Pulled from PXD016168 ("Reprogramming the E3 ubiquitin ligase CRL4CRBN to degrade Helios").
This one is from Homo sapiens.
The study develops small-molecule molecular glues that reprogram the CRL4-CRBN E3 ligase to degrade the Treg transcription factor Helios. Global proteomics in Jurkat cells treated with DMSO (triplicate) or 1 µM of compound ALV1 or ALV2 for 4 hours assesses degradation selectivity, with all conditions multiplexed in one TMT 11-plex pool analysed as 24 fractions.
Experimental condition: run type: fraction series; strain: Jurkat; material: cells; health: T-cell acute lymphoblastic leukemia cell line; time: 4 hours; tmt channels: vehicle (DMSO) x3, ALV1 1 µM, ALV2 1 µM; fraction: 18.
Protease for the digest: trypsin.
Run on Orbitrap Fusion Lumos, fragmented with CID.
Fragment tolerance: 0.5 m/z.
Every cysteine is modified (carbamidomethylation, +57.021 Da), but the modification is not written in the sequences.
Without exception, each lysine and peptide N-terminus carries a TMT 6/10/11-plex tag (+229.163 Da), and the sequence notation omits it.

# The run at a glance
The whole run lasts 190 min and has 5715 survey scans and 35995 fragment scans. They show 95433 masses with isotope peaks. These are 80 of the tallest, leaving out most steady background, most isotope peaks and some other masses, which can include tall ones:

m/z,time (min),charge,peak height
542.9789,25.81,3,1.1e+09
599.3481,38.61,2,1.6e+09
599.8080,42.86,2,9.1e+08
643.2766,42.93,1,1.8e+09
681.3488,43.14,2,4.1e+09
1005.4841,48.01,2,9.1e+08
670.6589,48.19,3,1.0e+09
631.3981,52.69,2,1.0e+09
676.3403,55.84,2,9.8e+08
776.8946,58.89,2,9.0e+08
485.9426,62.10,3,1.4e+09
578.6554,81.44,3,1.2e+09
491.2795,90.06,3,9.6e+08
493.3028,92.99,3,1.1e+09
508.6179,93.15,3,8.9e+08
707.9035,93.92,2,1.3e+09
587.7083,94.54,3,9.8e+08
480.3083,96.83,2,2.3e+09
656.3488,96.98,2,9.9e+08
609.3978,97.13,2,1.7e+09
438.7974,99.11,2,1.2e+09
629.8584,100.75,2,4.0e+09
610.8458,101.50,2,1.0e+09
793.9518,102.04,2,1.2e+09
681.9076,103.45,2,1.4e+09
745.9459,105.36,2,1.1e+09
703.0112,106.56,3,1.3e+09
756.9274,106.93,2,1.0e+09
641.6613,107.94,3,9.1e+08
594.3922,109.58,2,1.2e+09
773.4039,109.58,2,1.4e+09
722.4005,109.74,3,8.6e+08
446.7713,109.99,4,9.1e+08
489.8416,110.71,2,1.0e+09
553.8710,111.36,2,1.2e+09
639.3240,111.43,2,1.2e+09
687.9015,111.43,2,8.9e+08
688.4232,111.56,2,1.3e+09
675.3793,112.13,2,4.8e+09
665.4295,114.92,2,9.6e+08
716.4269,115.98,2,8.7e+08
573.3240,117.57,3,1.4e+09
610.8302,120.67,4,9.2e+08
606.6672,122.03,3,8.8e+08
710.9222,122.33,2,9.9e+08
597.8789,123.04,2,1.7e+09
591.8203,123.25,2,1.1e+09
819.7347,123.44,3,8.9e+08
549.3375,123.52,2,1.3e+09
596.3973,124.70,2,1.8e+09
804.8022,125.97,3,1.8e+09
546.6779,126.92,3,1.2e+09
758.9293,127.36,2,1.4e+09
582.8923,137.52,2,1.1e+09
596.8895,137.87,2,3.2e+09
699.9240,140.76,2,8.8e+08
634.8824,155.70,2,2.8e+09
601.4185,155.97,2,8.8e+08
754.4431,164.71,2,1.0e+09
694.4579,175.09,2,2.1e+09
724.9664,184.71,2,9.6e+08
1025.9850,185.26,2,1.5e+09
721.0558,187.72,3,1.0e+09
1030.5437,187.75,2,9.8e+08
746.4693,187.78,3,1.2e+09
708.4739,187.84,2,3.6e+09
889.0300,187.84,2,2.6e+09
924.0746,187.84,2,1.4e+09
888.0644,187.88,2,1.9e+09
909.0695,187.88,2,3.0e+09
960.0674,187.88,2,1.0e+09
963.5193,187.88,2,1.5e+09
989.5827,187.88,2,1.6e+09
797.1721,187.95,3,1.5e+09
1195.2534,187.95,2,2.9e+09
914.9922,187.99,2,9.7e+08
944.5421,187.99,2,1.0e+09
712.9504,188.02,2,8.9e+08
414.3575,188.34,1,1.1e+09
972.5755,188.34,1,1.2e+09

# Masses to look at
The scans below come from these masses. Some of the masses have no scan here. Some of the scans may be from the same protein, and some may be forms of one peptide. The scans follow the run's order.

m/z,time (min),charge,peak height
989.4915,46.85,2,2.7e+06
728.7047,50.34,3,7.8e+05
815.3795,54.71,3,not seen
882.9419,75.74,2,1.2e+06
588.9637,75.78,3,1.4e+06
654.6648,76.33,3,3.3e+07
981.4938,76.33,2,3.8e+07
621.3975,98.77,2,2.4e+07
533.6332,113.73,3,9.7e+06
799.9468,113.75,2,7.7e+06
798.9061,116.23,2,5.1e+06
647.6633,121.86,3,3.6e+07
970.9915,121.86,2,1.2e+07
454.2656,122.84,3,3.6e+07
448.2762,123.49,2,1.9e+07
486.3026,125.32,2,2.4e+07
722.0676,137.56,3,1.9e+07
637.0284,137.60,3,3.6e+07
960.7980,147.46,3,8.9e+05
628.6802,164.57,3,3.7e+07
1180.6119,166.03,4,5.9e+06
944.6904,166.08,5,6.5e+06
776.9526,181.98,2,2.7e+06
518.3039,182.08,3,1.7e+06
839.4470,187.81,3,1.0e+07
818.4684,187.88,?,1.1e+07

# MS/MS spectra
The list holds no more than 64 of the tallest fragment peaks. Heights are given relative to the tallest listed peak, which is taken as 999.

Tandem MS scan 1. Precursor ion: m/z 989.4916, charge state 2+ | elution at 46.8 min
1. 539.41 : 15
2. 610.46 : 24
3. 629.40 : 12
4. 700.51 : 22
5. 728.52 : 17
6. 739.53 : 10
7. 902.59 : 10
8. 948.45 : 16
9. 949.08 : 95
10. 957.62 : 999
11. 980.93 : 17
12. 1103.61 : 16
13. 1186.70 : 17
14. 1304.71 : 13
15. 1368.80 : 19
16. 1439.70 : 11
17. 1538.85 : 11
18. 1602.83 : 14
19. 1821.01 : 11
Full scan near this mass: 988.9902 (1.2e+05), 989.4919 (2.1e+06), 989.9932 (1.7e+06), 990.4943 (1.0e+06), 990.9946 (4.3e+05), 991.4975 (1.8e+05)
What it could be: {"GNNNVM[+15.9949]SNYEAYK": "90%"}
Source protein: ATP-dependent RNA helicase DDX42 (DDX42, Q86XP3)
Ion assignments: 539.41 = y2, 610.46 = y3, 629.40 = b4, 700.51 = a5, 728.52 = b5, 739.53 = y4, 902.59 = y5, 1439.70 = b11, 1602.83 = b12

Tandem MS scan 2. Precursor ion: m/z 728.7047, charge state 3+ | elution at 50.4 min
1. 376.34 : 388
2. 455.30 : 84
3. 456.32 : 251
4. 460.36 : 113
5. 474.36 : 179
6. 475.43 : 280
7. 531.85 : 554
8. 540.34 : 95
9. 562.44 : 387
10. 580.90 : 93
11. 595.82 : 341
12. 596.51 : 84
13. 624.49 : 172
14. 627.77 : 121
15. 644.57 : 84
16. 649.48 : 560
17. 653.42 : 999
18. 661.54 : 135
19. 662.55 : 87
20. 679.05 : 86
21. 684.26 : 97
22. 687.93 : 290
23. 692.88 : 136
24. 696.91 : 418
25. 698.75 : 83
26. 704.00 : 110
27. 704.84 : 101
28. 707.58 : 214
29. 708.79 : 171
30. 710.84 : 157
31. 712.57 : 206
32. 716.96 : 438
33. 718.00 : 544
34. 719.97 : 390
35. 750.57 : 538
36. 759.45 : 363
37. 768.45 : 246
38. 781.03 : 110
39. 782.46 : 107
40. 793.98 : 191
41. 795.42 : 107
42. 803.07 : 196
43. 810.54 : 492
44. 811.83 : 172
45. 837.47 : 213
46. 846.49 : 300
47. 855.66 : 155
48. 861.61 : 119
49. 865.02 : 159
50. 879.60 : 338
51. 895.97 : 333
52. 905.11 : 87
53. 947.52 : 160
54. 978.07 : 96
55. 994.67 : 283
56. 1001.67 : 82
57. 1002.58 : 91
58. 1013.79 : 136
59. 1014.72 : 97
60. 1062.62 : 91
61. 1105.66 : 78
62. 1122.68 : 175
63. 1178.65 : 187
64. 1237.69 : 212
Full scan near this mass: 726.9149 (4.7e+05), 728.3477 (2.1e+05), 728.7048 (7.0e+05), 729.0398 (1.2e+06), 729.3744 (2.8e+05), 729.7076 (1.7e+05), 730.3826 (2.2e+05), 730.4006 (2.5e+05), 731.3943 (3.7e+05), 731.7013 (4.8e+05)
What it could be: {"PEPAWHDQDETSSVK": "99%"}
Source protein: La-related protein 1 (LARP1, Q6PKG0)
Ion assignments: 376.34 = y1, 456.32 = b2, 474.36 = b6++, 475.43 = y2, 531.85 = b7++, 562.44 = y3, 595.82 = b8++, 624.49 = b4, 644.57 = b9-H2O++, 649.48 = y4, 653.42 = b9++, 687.93 = y10++, 718.00 = b10++, 750.57 = y5, 759.45 = b11-H2O++, 768.45 = b11++, 781.03 = y11++, 803.07 = b12-H2O++, 810.54 = b5, 846.49 = b13-H2O++, 855.66 = b13++, 861.61 = y6-H2O, 865.02 = y13++, 879.60 = y6, 895.97 = b14-H2O++, 905.11 = b14++, 947.52 = b6, 994.67 = y7, 1062.62 = b7, 1105.66 = y8-NH3, 1122.68 = y8, 1237.69 = y9

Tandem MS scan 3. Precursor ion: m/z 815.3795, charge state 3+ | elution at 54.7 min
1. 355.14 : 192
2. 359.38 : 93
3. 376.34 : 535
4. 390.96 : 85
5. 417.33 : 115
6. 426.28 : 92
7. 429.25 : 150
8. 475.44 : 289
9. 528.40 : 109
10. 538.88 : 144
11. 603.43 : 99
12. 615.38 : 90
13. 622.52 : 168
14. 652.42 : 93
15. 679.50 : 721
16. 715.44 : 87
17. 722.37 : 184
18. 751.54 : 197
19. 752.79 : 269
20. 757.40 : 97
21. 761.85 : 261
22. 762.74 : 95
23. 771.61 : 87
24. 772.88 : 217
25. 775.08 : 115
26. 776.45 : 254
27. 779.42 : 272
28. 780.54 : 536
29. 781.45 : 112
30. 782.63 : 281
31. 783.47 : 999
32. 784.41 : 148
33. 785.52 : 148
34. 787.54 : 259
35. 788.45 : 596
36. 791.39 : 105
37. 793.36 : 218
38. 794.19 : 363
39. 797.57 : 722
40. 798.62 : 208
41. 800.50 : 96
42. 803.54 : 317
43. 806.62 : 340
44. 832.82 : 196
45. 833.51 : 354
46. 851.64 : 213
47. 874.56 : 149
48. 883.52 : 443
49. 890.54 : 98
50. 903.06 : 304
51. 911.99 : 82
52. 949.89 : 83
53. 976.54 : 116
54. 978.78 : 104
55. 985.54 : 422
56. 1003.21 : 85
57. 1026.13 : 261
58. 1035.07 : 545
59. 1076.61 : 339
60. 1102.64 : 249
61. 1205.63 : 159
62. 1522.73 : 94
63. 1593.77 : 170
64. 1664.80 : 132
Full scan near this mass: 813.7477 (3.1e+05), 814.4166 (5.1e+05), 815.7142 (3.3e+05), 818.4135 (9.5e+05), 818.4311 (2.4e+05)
What it could be: {"GSNCQGGWEDDSAATGM[+15.9949]VK": "99%"}
Source protein: Trinucleotide repeat-containing gene 6A protein (TNRC6A, Q8NDV7)
Ion assignments: 359.38 = y1-NH3, 376.34 = y1, 390.96 = y5++, 475.44 = y2, 538.88 = b8++, 603.43 = b9++, 622.52 = y3, 679.50 = y4, 761.85 = b12++, 776.45 = b5, 780.54 = y5, 781.45 = y5 M+1, 788.45 = b13-H2O++, 797.57 = b13++, 806.62 = y13++, 832.82 = b14++, 833.51 = b6, 851.64 = y6, 874.56 = b15-H2O++, 883.52 = b15++, 903.06 = b16-H2O++, 911.99 = b16++, 976.54 = b17-H2O++, 985.54 = b17++, 1026.13 = b18-H2O++, 1035.07 = b18++, 1076.61 = b8, 1205.63 = b9, 1522.73 = b12, 1593.77 = b13, 1664.80 = b14

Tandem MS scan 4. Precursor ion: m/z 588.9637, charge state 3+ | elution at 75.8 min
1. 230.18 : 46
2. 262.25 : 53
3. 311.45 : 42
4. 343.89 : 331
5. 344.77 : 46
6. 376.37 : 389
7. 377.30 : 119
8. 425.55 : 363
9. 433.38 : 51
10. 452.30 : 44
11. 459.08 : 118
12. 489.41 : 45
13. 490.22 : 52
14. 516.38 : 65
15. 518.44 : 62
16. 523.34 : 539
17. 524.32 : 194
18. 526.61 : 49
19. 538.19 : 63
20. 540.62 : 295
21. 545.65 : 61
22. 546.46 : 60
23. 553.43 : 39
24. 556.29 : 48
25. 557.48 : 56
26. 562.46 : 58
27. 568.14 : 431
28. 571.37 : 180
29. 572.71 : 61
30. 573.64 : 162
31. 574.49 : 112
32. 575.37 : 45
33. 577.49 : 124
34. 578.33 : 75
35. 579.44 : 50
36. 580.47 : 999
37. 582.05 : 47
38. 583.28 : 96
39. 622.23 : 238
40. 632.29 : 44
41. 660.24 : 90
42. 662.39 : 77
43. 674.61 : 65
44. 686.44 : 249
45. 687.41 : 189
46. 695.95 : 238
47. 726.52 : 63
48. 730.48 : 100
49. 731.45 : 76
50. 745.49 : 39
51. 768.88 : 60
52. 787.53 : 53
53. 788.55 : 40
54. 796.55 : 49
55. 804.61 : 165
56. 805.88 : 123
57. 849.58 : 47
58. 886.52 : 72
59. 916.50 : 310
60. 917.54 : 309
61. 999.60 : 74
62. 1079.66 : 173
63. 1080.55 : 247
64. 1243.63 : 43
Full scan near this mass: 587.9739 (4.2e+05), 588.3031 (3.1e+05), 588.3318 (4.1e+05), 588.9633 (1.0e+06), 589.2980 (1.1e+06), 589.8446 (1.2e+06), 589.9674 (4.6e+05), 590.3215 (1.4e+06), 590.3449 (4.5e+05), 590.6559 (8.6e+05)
What it could be: {"EEELGEYYM[+15.9949]K": "99%"}
Source protein: Transcription elongation factor SPT5 (SUPT5H, O00267)
Ion assignments: 262.25 = y2++, 343.89 = y3++, 376.37 = y1, 377.30 = y1 M+1, 425.55 = y4++, 459.08 = b6++, 518.44 = y6++, 523.34 = y2, 524.32 = y2 M+1, 540.62 = b7++, 583.28 = precursor-H2O+++, 622.23 = b8++, 686.44 = y3, 730.48 = b4, 787.53 = b5, 849.58 = y4, 916.50 = b6, 1079.66 = b7

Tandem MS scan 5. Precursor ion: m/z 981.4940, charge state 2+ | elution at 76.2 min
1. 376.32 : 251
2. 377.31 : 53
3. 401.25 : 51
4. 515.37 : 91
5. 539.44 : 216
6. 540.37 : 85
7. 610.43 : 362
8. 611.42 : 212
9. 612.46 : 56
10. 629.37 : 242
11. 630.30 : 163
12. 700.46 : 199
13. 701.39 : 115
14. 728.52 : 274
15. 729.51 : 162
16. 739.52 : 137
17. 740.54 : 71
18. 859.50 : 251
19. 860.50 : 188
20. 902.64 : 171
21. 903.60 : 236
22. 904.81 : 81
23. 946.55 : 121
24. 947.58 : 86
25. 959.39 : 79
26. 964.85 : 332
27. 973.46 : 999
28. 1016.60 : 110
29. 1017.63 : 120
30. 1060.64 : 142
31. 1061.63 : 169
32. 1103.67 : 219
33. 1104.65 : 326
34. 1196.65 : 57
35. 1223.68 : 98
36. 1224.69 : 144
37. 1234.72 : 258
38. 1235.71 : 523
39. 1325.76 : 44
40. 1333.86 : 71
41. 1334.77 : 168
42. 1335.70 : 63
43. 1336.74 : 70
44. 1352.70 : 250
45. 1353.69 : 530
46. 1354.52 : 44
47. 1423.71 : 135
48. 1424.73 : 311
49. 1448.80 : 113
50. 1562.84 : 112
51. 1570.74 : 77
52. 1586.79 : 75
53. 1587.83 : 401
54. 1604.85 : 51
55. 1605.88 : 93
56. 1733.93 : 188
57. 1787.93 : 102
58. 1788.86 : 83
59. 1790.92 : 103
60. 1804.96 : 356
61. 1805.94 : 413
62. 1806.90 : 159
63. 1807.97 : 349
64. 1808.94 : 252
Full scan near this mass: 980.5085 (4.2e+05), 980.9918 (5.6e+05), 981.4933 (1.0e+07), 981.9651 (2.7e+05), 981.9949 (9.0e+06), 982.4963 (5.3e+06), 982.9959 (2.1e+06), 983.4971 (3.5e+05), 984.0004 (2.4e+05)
Against scan 1, the neutral mass is about 16.00 Da lighter. The peaks in common include that scan's b4, b5, y2, y3, y4 and y5. Shifted by that mass: that scan's b11 to 1423.71, b12 to 1586.79.
What it could be: {"GNNNVMSNYEAYK": "99%"}
Source protein: ATP-dependent RNA helicase DDX42 (DDX42, Q86XP3)
Ion assignments: 376.32 = y1, 377.31 = y1 M+1, 401.25 = b2, 515.37 = b3, 539.44 = y2, 540.37 = y2 M+1, 610.43 = y3, 629.37 = b4, 700.46 = a5, 728.52 = b5, 729.51 = b5 M+1, 739.52 = y4, 740.54 = y4 M+1, 859.50 = b6, 902.64 = y5, 946.55 = b7, 947.58 = b7 M+1, 973.46 = precursor-NH3++, 1016.60 = y6, 1060.64 = b8, 1103.67 = y7, 1223.68 = b9, 1234.72 = y8, 1333.86 = y9, 1334.77 = b10-H2O, 1352.70 = b10, 1423.71 = b11, 1586.79 = b12

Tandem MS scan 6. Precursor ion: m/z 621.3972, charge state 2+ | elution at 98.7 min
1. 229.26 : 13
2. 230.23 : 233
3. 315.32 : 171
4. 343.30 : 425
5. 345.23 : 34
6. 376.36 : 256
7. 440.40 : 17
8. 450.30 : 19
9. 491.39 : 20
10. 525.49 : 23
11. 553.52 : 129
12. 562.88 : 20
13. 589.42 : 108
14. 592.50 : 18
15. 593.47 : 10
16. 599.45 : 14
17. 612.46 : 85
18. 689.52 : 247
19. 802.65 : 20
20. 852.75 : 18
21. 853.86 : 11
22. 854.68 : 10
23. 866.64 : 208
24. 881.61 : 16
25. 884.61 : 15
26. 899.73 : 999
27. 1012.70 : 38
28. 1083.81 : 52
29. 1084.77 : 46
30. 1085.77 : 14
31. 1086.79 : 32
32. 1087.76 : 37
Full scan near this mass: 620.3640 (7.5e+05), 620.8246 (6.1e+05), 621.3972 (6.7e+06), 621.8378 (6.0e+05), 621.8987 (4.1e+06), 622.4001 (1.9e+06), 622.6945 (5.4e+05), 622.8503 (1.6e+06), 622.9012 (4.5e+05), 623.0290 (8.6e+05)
What it could be: {"LPLPTDK": "98%"}
Source protein: Tudor domain-containing protein 7 (TDRD7, Q8NHU6)
Ion assignments: 315.32 = a1, 343.30 = b1, 345.23 = y4++, 376.36 = y1, 440.40 = b2, 491.39 = y2, 525.49 = a3, 553.52 = b3, 592.50 = y3, 612.46 = precursor-H2O++, 689.52 = y4, 802.65 = y5, 866.64 = b6, 881.61 = y6-H2O, 899.73 = y6

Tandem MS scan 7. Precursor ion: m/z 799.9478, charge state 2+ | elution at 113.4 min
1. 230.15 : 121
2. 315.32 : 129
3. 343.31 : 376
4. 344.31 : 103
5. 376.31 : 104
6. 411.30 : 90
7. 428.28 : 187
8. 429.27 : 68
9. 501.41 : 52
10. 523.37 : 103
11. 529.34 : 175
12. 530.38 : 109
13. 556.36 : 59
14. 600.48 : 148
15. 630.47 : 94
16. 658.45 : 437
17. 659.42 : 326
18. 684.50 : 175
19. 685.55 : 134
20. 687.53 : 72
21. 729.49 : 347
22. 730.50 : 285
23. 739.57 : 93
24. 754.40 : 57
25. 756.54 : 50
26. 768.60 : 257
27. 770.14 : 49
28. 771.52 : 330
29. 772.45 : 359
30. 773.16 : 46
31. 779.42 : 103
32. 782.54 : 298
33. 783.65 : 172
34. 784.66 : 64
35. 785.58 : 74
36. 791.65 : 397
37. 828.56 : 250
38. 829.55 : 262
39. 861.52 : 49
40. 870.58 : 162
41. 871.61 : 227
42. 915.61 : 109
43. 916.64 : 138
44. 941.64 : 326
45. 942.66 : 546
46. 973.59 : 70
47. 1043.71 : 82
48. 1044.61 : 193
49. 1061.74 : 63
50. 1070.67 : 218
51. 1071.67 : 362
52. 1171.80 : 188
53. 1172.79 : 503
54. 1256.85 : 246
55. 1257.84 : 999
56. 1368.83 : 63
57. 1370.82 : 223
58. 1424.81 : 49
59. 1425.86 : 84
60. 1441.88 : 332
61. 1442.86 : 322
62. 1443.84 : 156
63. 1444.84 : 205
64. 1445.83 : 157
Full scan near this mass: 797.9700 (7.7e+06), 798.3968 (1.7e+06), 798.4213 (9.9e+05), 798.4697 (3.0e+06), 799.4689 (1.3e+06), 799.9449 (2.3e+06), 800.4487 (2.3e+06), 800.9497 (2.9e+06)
What it could be: {"LWEAVSGAQPVGR": "99%"}
Source protein: Zinc finger protein 346 (ZNF346, Q9UL40)
Ion assignments: 315.32 = a1, 343.31 = b1, 411.30 = y4-NH3, 428.28 = y4, 429.27 = y4 M+1, 501.41 = a2, 529.34 = b2, 556.36 = y5, 630.47 = a3, 658.45 = b3, 684.50 = y7, 729.49 = b4, 754.40 = y8-NH3, 771.52 = y8, 828.56 = b5, 870.58 = y9, 915.61 = b6, 941.64 = y10, 1043.71 = b8, 1070.67 = y11, 1171.80 = b9, 1256.85 = y12, 1424.81 = b12

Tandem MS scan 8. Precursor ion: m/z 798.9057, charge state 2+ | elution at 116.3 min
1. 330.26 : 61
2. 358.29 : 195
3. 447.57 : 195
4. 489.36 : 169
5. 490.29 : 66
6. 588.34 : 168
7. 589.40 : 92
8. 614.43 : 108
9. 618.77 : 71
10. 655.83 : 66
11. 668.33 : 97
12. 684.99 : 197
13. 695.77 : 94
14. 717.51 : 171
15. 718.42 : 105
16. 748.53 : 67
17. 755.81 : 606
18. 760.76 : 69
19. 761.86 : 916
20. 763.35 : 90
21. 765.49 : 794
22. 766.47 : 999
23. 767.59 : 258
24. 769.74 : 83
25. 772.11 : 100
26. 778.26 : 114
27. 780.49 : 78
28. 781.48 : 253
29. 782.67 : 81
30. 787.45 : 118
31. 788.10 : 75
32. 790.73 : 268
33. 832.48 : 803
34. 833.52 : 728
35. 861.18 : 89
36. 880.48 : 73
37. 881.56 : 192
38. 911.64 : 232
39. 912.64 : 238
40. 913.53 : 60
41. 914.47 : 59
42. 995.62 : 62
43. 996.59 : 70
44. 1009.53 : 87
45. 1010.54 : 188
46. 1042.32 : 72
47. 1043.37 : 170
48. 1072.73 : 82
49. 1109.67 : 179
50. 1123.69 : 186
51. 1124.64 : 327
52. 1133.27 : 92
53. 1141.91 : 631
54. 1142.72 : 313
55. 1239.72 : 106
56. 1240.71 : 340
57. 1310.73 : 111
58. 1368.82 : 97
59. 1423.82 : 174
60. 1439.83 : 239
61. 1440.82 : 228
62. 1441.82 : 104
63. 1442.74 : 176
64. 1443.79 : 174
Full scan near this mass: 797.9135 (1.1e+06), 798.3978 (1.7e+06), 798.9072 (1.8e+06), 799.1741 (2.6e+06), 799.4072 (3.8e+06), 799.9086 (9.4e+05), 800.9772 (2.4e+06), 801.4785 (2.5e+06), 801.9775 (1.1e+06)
What it could be: {"QMVEDYQWLR": "99%"}
Source protein: Protein-tyrosine kinase 2-beta (PTK2B, Q14289)
Ion assignments: 330.26 = a1, 358.29 = b1, 489.36 = b2, 490.29 = b2 M+1, 588.34 = b3, 717.51 = b4, 748.53 = y5-NH3, 765.49 = y5, 832.48 = b5, 880.48 = y6, 995.62 = b6, 1009.53 = y7, 1123.69 = b7, 1239.72 = y9

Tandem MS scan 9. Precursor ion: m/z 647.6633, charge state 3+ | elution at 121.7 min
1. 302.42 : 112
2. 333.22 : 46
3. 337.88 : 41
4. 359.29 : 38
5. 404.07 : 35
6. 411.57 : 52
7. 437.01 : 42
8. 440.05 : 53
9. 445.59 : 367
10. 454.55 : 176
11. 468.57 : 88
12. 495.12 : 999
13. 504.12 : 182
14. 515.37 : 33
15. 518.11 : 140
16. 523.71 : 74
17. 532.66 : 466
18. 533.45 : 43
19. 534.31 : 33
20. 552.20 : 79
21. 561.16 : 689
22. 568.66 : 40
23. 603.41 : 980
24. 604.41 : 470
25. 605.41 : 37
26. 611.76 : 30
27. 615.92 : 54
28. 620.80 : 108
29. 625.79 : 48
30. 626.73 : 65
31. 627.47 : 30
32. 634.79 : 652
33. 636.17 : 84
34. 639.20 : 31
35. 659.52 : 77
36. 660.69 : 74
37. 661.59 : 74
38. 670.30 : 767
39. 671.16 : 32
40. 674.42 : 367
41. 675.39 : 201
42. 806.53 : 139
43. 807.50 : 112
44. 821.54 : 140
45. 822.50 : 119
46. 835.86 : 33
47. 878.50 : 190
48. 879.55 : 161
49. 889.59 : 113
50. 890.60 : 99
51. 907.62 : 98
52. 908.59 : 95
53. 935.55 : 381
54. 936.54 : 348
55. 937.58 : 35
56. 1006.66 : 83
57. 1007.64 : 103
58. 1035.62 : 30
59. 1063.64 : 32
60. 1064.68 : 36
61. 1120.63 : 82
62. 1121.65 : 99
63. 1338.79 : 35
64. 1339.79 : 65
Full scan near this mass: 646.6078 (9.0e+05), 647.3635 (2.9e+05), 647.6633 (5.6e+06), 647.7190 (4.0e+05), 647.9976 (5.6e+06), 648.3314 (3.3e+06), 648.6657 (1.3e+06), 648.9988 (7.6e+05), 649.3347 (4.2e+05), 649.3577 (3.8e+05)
What it could be: {"DVTNFTVGGFAPM[+15.9949]SPR": "99%"}
Source protein: Transcription elongation factor SPT5 (SUPT5H, O00267)
Ion assignments: 302.42 = y5++, 337.88 = y6++, 359.29 = y3, 440.05 = y8++, 454.55 = b6++, 468.57 = y9++, 504.12 = b7++, 518.11 = y10++, 532.66 = b8++, 561.16 = b9++, 568.66 = y11++, 603.41 = y5, 604.41 = y5 M+1, 634.79 = b10++, 659.52 = b4, 670.30 = b11++, 674.42 = y6, 675.39 = y6 M+1, 806.53 = b5, 821.54 = y7, 878.50 = y8, 889.59 = b6-H2O, 907.62 = b6, 935.55 = y9, 1006.66 = b7, 1063.64 = b8, 1120.63 = b9, 1338.79 = b11

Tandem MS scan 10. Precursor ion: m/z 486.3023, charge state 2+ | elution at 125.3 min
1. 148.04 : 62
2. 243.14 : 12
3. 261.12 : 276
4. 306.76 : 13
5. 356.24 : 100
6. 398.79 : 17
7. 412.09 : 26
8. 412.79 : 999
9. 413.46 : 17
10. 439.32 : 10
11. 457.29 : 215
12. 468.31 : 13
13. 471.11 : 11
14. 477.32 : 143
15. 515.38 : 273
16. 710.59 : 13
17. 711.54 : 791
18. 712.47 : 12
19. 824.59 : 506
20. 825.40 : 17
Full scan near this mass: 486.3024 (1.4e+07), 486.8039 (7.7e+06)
What it could be: {"TALPVIE": "95%"}
Source protein: ATP synthase F(1) complex subunit alpha, mitochondrial (ATP5F1A, P25705) (or a close relative)
Ion assignments: 148.04 = y1, 261.12 = y2, 439.32 = y4-H2O, 457.29 = y4, 477.32 = precursor-H2O++, 515.38 = b3, 711.54 = b5, 712.47 = b5 M+1, 824.59 = b6, 825.40 = b6 M+1

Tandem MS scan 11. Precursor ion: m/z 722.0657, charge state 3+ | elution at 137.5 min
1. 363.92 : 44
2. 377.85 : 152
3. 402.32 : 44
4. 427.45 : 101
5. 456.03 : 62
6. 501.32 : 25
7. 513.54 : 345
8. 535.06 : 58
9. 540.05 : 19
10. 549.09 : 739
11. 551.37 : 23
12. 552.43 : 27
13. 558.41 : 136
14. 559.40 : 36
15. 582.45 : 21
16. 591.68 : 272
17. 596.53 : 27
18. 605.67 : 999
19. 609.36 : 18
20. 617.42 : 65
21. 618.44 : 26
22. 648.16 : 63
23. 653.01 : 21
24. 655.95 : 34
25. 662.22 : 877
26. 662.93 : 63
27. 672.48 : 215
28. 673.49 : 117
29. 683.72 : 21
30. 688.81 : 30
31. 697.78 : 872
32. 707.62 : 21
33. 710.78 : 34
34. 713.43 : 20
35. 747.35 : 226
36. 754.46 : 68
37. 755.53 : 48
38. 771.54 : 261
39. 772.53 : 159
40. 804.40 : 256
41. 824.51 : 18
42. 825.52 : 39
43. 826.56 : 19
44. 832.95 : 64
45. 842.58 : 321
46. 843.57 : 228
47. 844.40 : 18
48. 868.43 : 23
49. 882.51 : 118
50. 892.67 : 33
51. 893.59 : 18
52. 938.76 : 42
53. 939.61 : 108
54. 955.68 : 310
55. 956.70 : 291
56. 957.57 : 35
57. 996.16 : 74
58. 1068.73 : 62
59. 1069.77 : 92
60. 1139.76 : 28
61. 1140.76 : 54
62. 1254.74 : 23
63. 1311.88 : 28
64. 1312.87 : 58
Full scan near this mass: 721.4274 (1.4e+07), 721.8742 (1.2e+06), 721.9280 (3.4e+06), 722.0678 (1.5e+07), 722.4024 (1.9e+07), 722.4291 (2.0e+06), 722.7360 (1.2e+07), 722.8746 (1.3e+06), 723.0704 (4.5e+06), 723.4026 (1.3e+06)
What it could be: {"CGGLHVGDAILAVNGVNLR": "99%"}
Source protein: Golgi-associated PDZ and coiled-coil motif-containing protein (GOPC, Q9HD26)
Ion assignments: 377.85 = b5++, 402.32 = y3, 427.45 = b6++, 501.32 = y4, 513.54 = b8++, 535.06 = y10++, 549.09 = b9++, 558.41 = y5, 559.40 = y5 M+1, 605.67 = b10++, 617.42 = b4, 618.44 = b4 M+1, 653.01 = b11-H2O++, 662.22 = b11++, 672.48 = y6, 673.49 = y6 M+1, 697.78 = b12++, 747.35 = b13++, 771.54 = y7, 772.53 = y7 M+1, 804.40 = b14++, 824.51 = y8-H2O, 842.58 = y8, 955.68 = y9, 1068.73 = y10, 1139.76 = y11, 1254.74 = y12, 1311.88 = y13

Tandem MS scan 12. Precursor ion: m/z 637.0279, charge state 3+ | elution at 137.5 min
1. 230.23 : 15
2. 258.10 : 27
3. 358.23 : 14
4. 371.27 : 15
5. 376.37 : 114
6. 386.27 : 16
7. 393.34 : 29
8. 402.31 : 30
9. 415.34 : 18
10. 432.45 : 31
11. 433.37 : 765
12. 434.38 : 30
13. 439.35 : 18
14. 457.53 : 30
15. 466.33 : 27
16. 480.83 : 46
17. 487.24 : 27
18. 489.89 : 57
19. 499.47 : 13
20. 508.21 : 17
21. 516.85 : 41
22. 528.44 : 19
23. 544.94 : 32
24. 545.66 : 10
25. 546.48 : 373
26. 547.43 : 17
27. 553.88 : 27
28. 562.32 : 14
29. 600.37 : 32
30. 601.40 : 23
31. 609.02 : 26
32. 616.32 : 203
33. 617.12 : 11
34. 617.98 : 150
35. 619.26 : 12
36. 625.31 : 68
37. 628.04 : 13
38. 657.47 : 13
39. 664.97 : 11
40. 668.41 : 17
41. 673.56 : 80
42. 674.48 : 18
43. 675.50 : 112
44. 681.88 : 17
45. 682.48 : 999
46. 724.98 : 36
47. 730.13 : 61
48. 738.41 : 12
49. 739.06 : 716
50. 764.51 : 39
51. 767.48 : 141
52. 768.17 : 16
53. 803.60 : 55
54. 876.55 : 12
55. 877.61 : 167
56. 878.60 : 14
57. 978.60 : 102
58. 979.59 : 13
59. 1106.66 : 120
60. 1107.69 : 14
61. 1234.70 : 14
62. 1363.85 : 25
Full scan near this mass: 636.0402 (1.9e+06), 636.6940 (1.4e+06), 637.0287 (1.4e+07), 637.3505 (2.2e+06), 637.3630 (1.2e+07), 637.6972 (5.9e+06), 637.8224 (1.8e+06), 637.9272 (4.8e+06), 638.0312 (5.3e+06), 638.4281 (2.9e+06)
What it could be: {"LEEYLTQQEIGK": "99%"}
Source protein: Ankyrin repeat and LEM domain-containing protein 2 (ANKLE2, Q86XL3)
Ion assignments: 376.37 = y1, 402.31 = y5++, 433.37 = y2, 434.38 = y2 M+1, 457.53 = y6-H2O++, 466.33 = y6++, 480.83 = b6-H2O++, 489.89 = b6++, 516.85 = y7++, 544.94 = b7-H2O++, 546.48 = y3, 547.43 = y3 M+1, 553.88 = b7++, 609.02 = b8-H2O++, 617.98 = b8++, 673.56 = b9-H2O++, 675.50 = y4, 682.48 = b9++, 730.13 = b10-H2O++, 739.06 = b10++, 764.51 = b4, 767.48 = b11++, 803.60 = y5, 877.61 = b5, 878.60 = b5 M+1, 978.60 = b6, 979.59 = b6 M+1, 1106.66 = b7, 1107.69 = b7 M+1, 1234.70 = b8, 1363.85 = b9

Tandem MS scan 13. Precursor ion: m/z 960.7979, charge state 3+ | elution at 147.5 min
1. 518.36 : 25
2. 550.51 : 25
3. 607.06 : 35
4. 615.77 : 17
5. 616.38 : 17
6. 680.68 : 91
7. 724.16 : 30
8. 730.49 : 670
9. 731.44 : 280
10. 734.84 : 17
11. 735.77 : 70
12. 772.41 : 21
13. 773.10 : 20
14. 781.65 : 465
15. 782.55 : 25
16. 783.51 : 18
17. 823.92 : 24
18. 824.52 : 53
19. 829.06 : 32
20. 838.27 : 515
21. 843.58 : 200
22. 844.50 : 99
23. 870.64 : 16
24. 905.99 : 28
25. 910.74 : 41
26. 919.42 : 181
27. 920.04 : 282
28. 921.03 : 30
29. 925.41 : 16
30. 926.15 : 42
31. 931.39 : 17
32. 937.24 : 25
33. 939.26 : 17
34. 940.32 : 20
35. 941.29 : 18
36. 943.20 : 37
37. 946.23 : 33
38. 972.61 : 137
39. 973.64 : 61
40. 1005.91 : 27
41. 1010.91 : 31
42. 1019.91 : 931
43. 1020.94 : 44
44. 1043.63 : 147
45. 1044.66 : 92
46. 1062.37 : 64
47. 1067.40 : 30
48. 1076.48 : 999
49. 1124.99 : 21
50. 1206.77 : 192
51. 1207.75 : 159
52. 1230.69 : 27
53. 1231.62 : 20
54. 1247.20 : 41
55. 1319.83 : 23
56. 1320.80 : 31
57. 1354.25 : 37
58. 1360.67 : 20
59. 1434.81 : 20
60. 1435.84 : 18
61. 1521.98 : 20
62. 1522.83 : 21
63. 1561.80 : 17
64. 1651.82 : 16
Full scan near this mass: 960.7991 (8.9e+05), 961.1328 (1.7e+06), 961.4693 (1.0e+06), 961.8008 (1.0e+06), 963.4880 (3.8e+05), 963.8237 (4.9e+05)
What it could be: {"SHLSESCSIESDIYAEIPDETLR": "99%"}
Source protein: Protein-tyrosine kinase 2-beta (PTK2B, Q14289)
Ion assignments: 518.36 = y4, 680.68 = b10++, 724.16 = b11++, 730.49 = y6, 731.44 = y6 M+1, 772.41 = b12-H2O++, 781.65 = b12++, 829.06 = b13-H2O++, 838.27 = b13++, 843.58 = y7, 844.50 = y7 M+1, 919.42 = b14++, 926.15 = y16++, 946.23 = b15-H2O++, 972.61 = y8, 973.64 = y8 M+1, 1019.91 = b16++, 1043.63 = y9, 1044.66 = y9 M+1, 1076.48 = b17++, 1206.77 = y10, 1207.75 = y10 M+1, 1230.69 = b9, 1231.62 = b9 M+1, 1319.83 = y11, 1434.81 = y12, 1435.84 = y12 M+1, 1561.80 = b12

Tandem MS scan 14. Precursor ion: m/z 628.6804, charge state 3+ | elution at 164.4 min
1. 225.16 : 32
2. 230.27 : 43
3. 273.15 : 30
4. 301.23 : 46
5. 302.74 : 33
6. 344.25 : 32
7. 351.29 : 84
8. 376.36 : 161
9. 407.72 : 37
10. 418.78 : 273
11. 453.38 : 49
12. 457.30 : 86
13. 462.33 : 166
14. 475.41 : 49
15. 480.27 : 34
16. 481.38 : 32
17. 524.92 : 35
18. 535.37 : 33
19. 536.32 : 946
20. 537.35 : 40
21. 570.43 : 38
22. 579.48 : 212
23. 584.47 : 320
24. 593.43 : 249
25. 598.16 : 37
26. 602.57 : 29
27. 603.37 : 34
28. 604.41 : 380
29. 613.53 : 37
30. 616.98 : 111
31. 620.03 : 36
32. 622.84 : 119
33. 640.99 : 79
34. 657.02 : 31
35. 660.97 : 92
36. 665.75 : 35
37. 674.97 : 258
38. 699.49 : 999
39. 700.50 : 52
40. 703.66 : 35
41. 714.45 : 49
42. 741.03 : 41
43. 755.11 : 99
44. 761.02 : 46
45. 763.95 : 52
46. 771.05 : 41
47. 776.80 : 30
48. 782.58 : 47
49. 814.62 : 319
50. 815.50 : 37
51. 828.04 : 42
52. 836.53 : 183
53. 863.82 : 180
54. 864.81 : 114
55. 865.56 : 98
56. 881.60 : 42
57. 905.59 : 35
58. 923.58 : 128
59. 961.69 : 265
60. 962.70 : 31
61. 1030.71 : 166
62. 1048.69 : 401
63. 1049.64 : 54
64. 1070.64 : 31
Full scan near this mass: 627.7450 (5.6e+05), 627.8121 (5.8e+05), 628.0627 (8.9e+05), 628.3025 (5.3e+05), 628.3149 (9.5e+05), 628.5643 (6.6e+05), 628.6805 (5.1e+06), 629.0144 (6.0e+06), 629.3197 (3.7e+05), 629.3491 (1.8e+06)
What it could be: {"NLFPLFSHYCK": "99%"}
Source protein: RAD50-interacting protein 1 (RINT1, Q6NUQ1)
Ion assignments: 344.25 = b1, 351.29 = b4++, 376.36 = y1, 418.78 = y4++, 457.30 = b2, 462.33 = y5++, 524.92 = b7++, 536.32 = y2, 537.35 = y2 M+1, 584.47 = b8-H2O++, 593.43 = b8++, 604.41 = b3, 622.84 = precursor-H2O+++, 640.99 = y8++, 674.97 = b9++, 699.49 = y3, 700.50 = y3 M+1, 714.45 = y9++, 755.11 = b10++, 771.05 = y10++, 814.62 = b5, 815.50 = b5 M+1, 836.53 = y4, 923.58 = y5, 961.69 = b6, 962.70 = b6 M+1, 1030.71 = b7-H2O, 1048.69 = b7, 1049.64 = b7 M+1, 1070.64 = y6

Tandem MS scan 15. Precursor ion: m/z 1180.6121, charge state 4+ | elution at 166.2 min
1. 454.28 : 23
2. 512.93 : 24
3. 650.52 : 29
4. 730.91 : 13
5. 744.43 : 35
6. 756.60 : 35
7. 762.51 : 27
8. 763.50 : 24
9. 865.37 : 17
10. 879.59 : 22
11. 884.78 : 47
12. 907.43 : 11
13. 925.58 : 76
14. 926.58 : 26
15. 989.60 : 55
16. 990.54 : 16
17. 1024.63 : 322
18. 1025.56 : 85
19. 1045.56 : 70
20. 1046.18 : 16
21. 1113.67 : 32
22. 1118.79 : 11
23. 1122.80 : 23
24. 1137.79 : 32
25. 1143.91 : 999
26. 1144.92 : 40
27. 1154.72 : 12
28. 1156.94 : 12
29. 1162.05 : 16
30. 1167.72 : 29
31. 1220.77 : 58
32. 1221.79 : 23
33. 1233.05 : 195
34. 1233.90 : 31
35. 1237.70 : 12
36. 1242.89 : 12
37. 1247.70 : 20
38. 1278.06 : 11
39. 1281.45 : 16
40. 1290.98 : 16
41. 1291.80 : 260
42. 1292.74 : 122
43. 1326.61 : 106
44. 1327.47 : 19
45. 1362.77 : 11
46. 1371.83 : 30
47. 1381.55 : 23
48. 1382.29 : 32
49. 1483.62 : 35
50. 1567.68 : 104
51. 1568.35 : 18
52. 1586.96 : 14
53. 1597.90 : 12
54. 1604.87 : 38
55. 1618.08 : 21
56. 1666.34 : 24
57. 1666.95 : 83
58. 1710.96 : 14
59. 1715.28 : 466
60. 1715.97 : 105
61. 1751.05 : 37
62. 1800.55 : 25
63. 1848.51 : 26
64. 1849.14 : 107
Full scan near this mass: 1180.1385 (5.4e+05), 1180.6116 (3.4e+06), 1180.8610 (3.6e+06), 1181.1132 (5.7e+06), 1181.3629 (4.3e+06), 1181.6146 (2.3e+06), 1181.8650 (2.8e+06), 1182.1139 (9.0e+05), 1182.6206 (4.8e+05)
What it could be: {"GSESATYVPVAPPTPAWQPEIKPEPAWHDQDETSSVK": "90%"}
Source protein: La-related protein 1 (LARP1, Q6PKG0)
Ion assignments: 744.43 = b6-H2O, 762.51 = b6, 879.59 = y6, 884.78 = y19+++, 925.58 = b7, 926.58 = b7 M+1, 989.60 = y21+++, 1024.63 = b8, 1025.56 = b8 M+1, 1045.56 = y23+++, 1122.80 = y8, 1143.91 = y26+++, 1167.72 = y27+++, 1220.77 = b10, 1221.79 = b10 M+1, 1233.05 = y29+++, 1291.80 = b11, 1292.74 = b11 M+1, 1326.61 = y19++, 1483.62 = y21++, 1567.68 = y23++, 1586.96 = b14, 1618.08 = y24++, 1666.34 = y25++, 1715.28 = y26++, 1848.51 = y29++

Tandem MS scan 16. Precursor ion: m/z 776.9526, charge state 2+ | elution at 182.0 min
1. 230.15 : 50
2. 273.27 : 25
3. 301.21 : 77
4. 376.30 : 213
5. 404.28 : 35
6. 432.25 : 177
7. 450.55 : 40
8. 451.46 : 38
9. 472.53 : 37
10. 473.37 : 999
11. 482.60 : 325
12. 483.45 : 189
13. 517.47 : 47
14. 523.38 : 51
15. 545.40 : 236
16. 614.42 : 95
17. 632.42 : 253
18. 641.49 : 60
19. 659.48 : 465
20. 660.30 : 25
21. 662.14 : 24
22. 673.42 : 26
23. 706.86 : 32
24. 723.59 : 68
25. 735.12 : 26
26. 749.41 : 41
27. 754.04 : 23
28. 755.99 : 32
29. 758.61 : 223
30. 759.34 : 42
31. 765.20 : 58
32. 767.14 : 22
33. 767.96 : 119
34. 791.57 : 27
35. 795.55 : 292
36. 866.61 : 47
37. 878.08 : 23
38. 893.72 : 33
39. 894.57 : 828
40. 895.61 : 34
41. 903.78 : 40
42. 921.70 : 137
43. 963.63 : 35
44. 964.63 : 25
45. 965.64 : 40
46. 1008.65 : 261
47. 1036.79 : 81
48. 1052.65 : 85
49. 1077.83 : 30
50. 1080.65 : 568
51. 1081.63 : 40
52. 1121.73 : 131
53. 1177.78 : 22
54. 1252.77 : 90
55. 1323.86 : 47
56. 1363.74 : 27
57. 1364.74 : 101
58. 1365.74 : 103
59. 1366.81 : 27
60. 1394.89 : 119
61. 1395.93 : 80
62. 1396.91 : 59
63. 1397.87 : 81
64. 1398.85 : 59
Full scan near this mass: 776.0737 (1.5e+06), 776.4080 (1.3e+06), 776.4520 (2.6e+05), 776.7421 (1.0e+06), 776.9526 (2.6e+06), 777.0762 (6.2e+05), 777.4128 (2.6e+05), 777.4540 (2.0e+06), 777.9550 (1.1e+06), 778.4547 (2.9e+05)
What it could be: {"AMLSYVWPK": "99%"}
Source protein: Iron-sulfur clusters transporter ABCB7, mitochondrial (ABCB7, O75027)
Ion assignments: 273.27 = a1, 301.21 = b1, 376.30 = y1, 404.28 = a2, 432.25 = b2, 473.37 = y2, 517.47 = a3, 545.40 = b3, 614.42 = b4-H2O, 632.42 = b4, 641.49 = y3-H2O, 659.48 = y3, 660.30 = y3 M+1, 758.61 = y4, 767.96 = precursor-H2O++, 795.55 = b5, 866.61 = a6, 894.57 = b6, 895.61 = b6 M+1, 921.70 = y5, 1008.65 = y6, 1052.65 = a7, 1080.65 = b7, 1081.63 = b7 M+1, 1121.73 = y7, 1177.78 = b8, 1252.77 = y8

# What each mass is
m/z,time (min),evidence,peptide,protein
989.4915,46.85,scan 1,GNNNVM[+15.9949]SNYEAYK,DDX42
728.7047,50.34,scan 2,PEPAWHDQDETSSVK,LARP1
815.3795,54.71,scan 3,GSNCQGGWEDDSAATGM[+15.9949]VK,TNRC6A
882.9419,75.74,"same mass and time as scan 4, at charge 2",EEELGEYYM[+15.9949]K,SUPT5H
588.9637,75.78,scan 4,EEELGEYYM[+15.9949]K,SUPT5H
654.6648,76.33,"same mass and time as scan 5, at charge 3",GNNNVMSNYEAYK,DDX42
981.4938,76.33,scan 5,GNNNVMSNYEAYK,DDX42
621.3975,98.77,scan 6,LPLPTDK,TDRD7
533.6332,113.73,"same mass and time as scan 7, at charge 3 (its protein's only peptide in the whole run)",LWEAVSGAQPVGR,ZNF346 (rests on one peptide)
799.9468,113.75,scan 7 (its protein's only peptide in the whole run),LWEAVSGAQPVGR,ZNF346 (rests on one peptide)
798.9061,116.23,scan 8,QMVEDYQWLR,PTK2B
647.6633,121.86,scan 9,DVTNFTVGGFAPM[+15.9949]SPR,SUPT5H
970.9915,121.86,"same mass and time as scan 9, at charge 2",DVTNFTVGGFAPM[+15.9949]SPR,SUPT5H
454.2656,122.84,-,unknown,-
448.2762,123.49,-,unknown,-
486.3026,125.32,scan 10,TALPVIE,ATP5F1A (or a close relative)
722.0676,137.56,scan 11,CGGLHVGDAILAVNGVNLR,GOPC
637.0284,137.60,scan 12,LEEYLTQQEIGK,ANKLE2
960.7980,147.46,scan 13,SHLSESCSIESDIYAEIPDETLR,PTK2B
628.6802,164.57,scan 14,NLFPLFSHYCK,RINT1
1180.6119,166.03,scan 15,GSESATYVPVAPPTPAWQPEIKPEPAWHDQDETSSVK,LARP1
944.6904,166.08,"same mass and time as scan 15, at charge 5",GSESATYVPVAPPTPAWQPEIKPEPAWHDQDETSSVK,LARP1
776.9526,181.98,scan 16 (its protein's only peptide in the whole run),AMLSYVWPK,ABCB7 (rests on one peptide)
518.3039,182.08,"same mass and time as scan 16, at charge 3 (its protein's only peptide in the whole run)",AMLSYVWPK,ABCB7 (rests on one peptide)
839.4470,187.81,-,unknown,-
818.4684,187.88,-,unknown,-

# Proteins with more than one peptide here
- Scans 2 and 15: 2 peptides of La-related protein 1 (LARP1, Q6PKG0). These scans cover residues 290-326 of its 1096 residues.
- Scans 4 and 9: 2 peptides of Transcription elongation factor SPT5 (SUPT5H, O00267). These scans cover residues 134-143 and 653-668 of its 1087 residues.
- Scans 8 and 13: 2 peptides of Protein-tyrosine kinase 2-beta (PTK2B, Q14289). These scans cover residues 389-411 and 814-823 of its 1009 residues.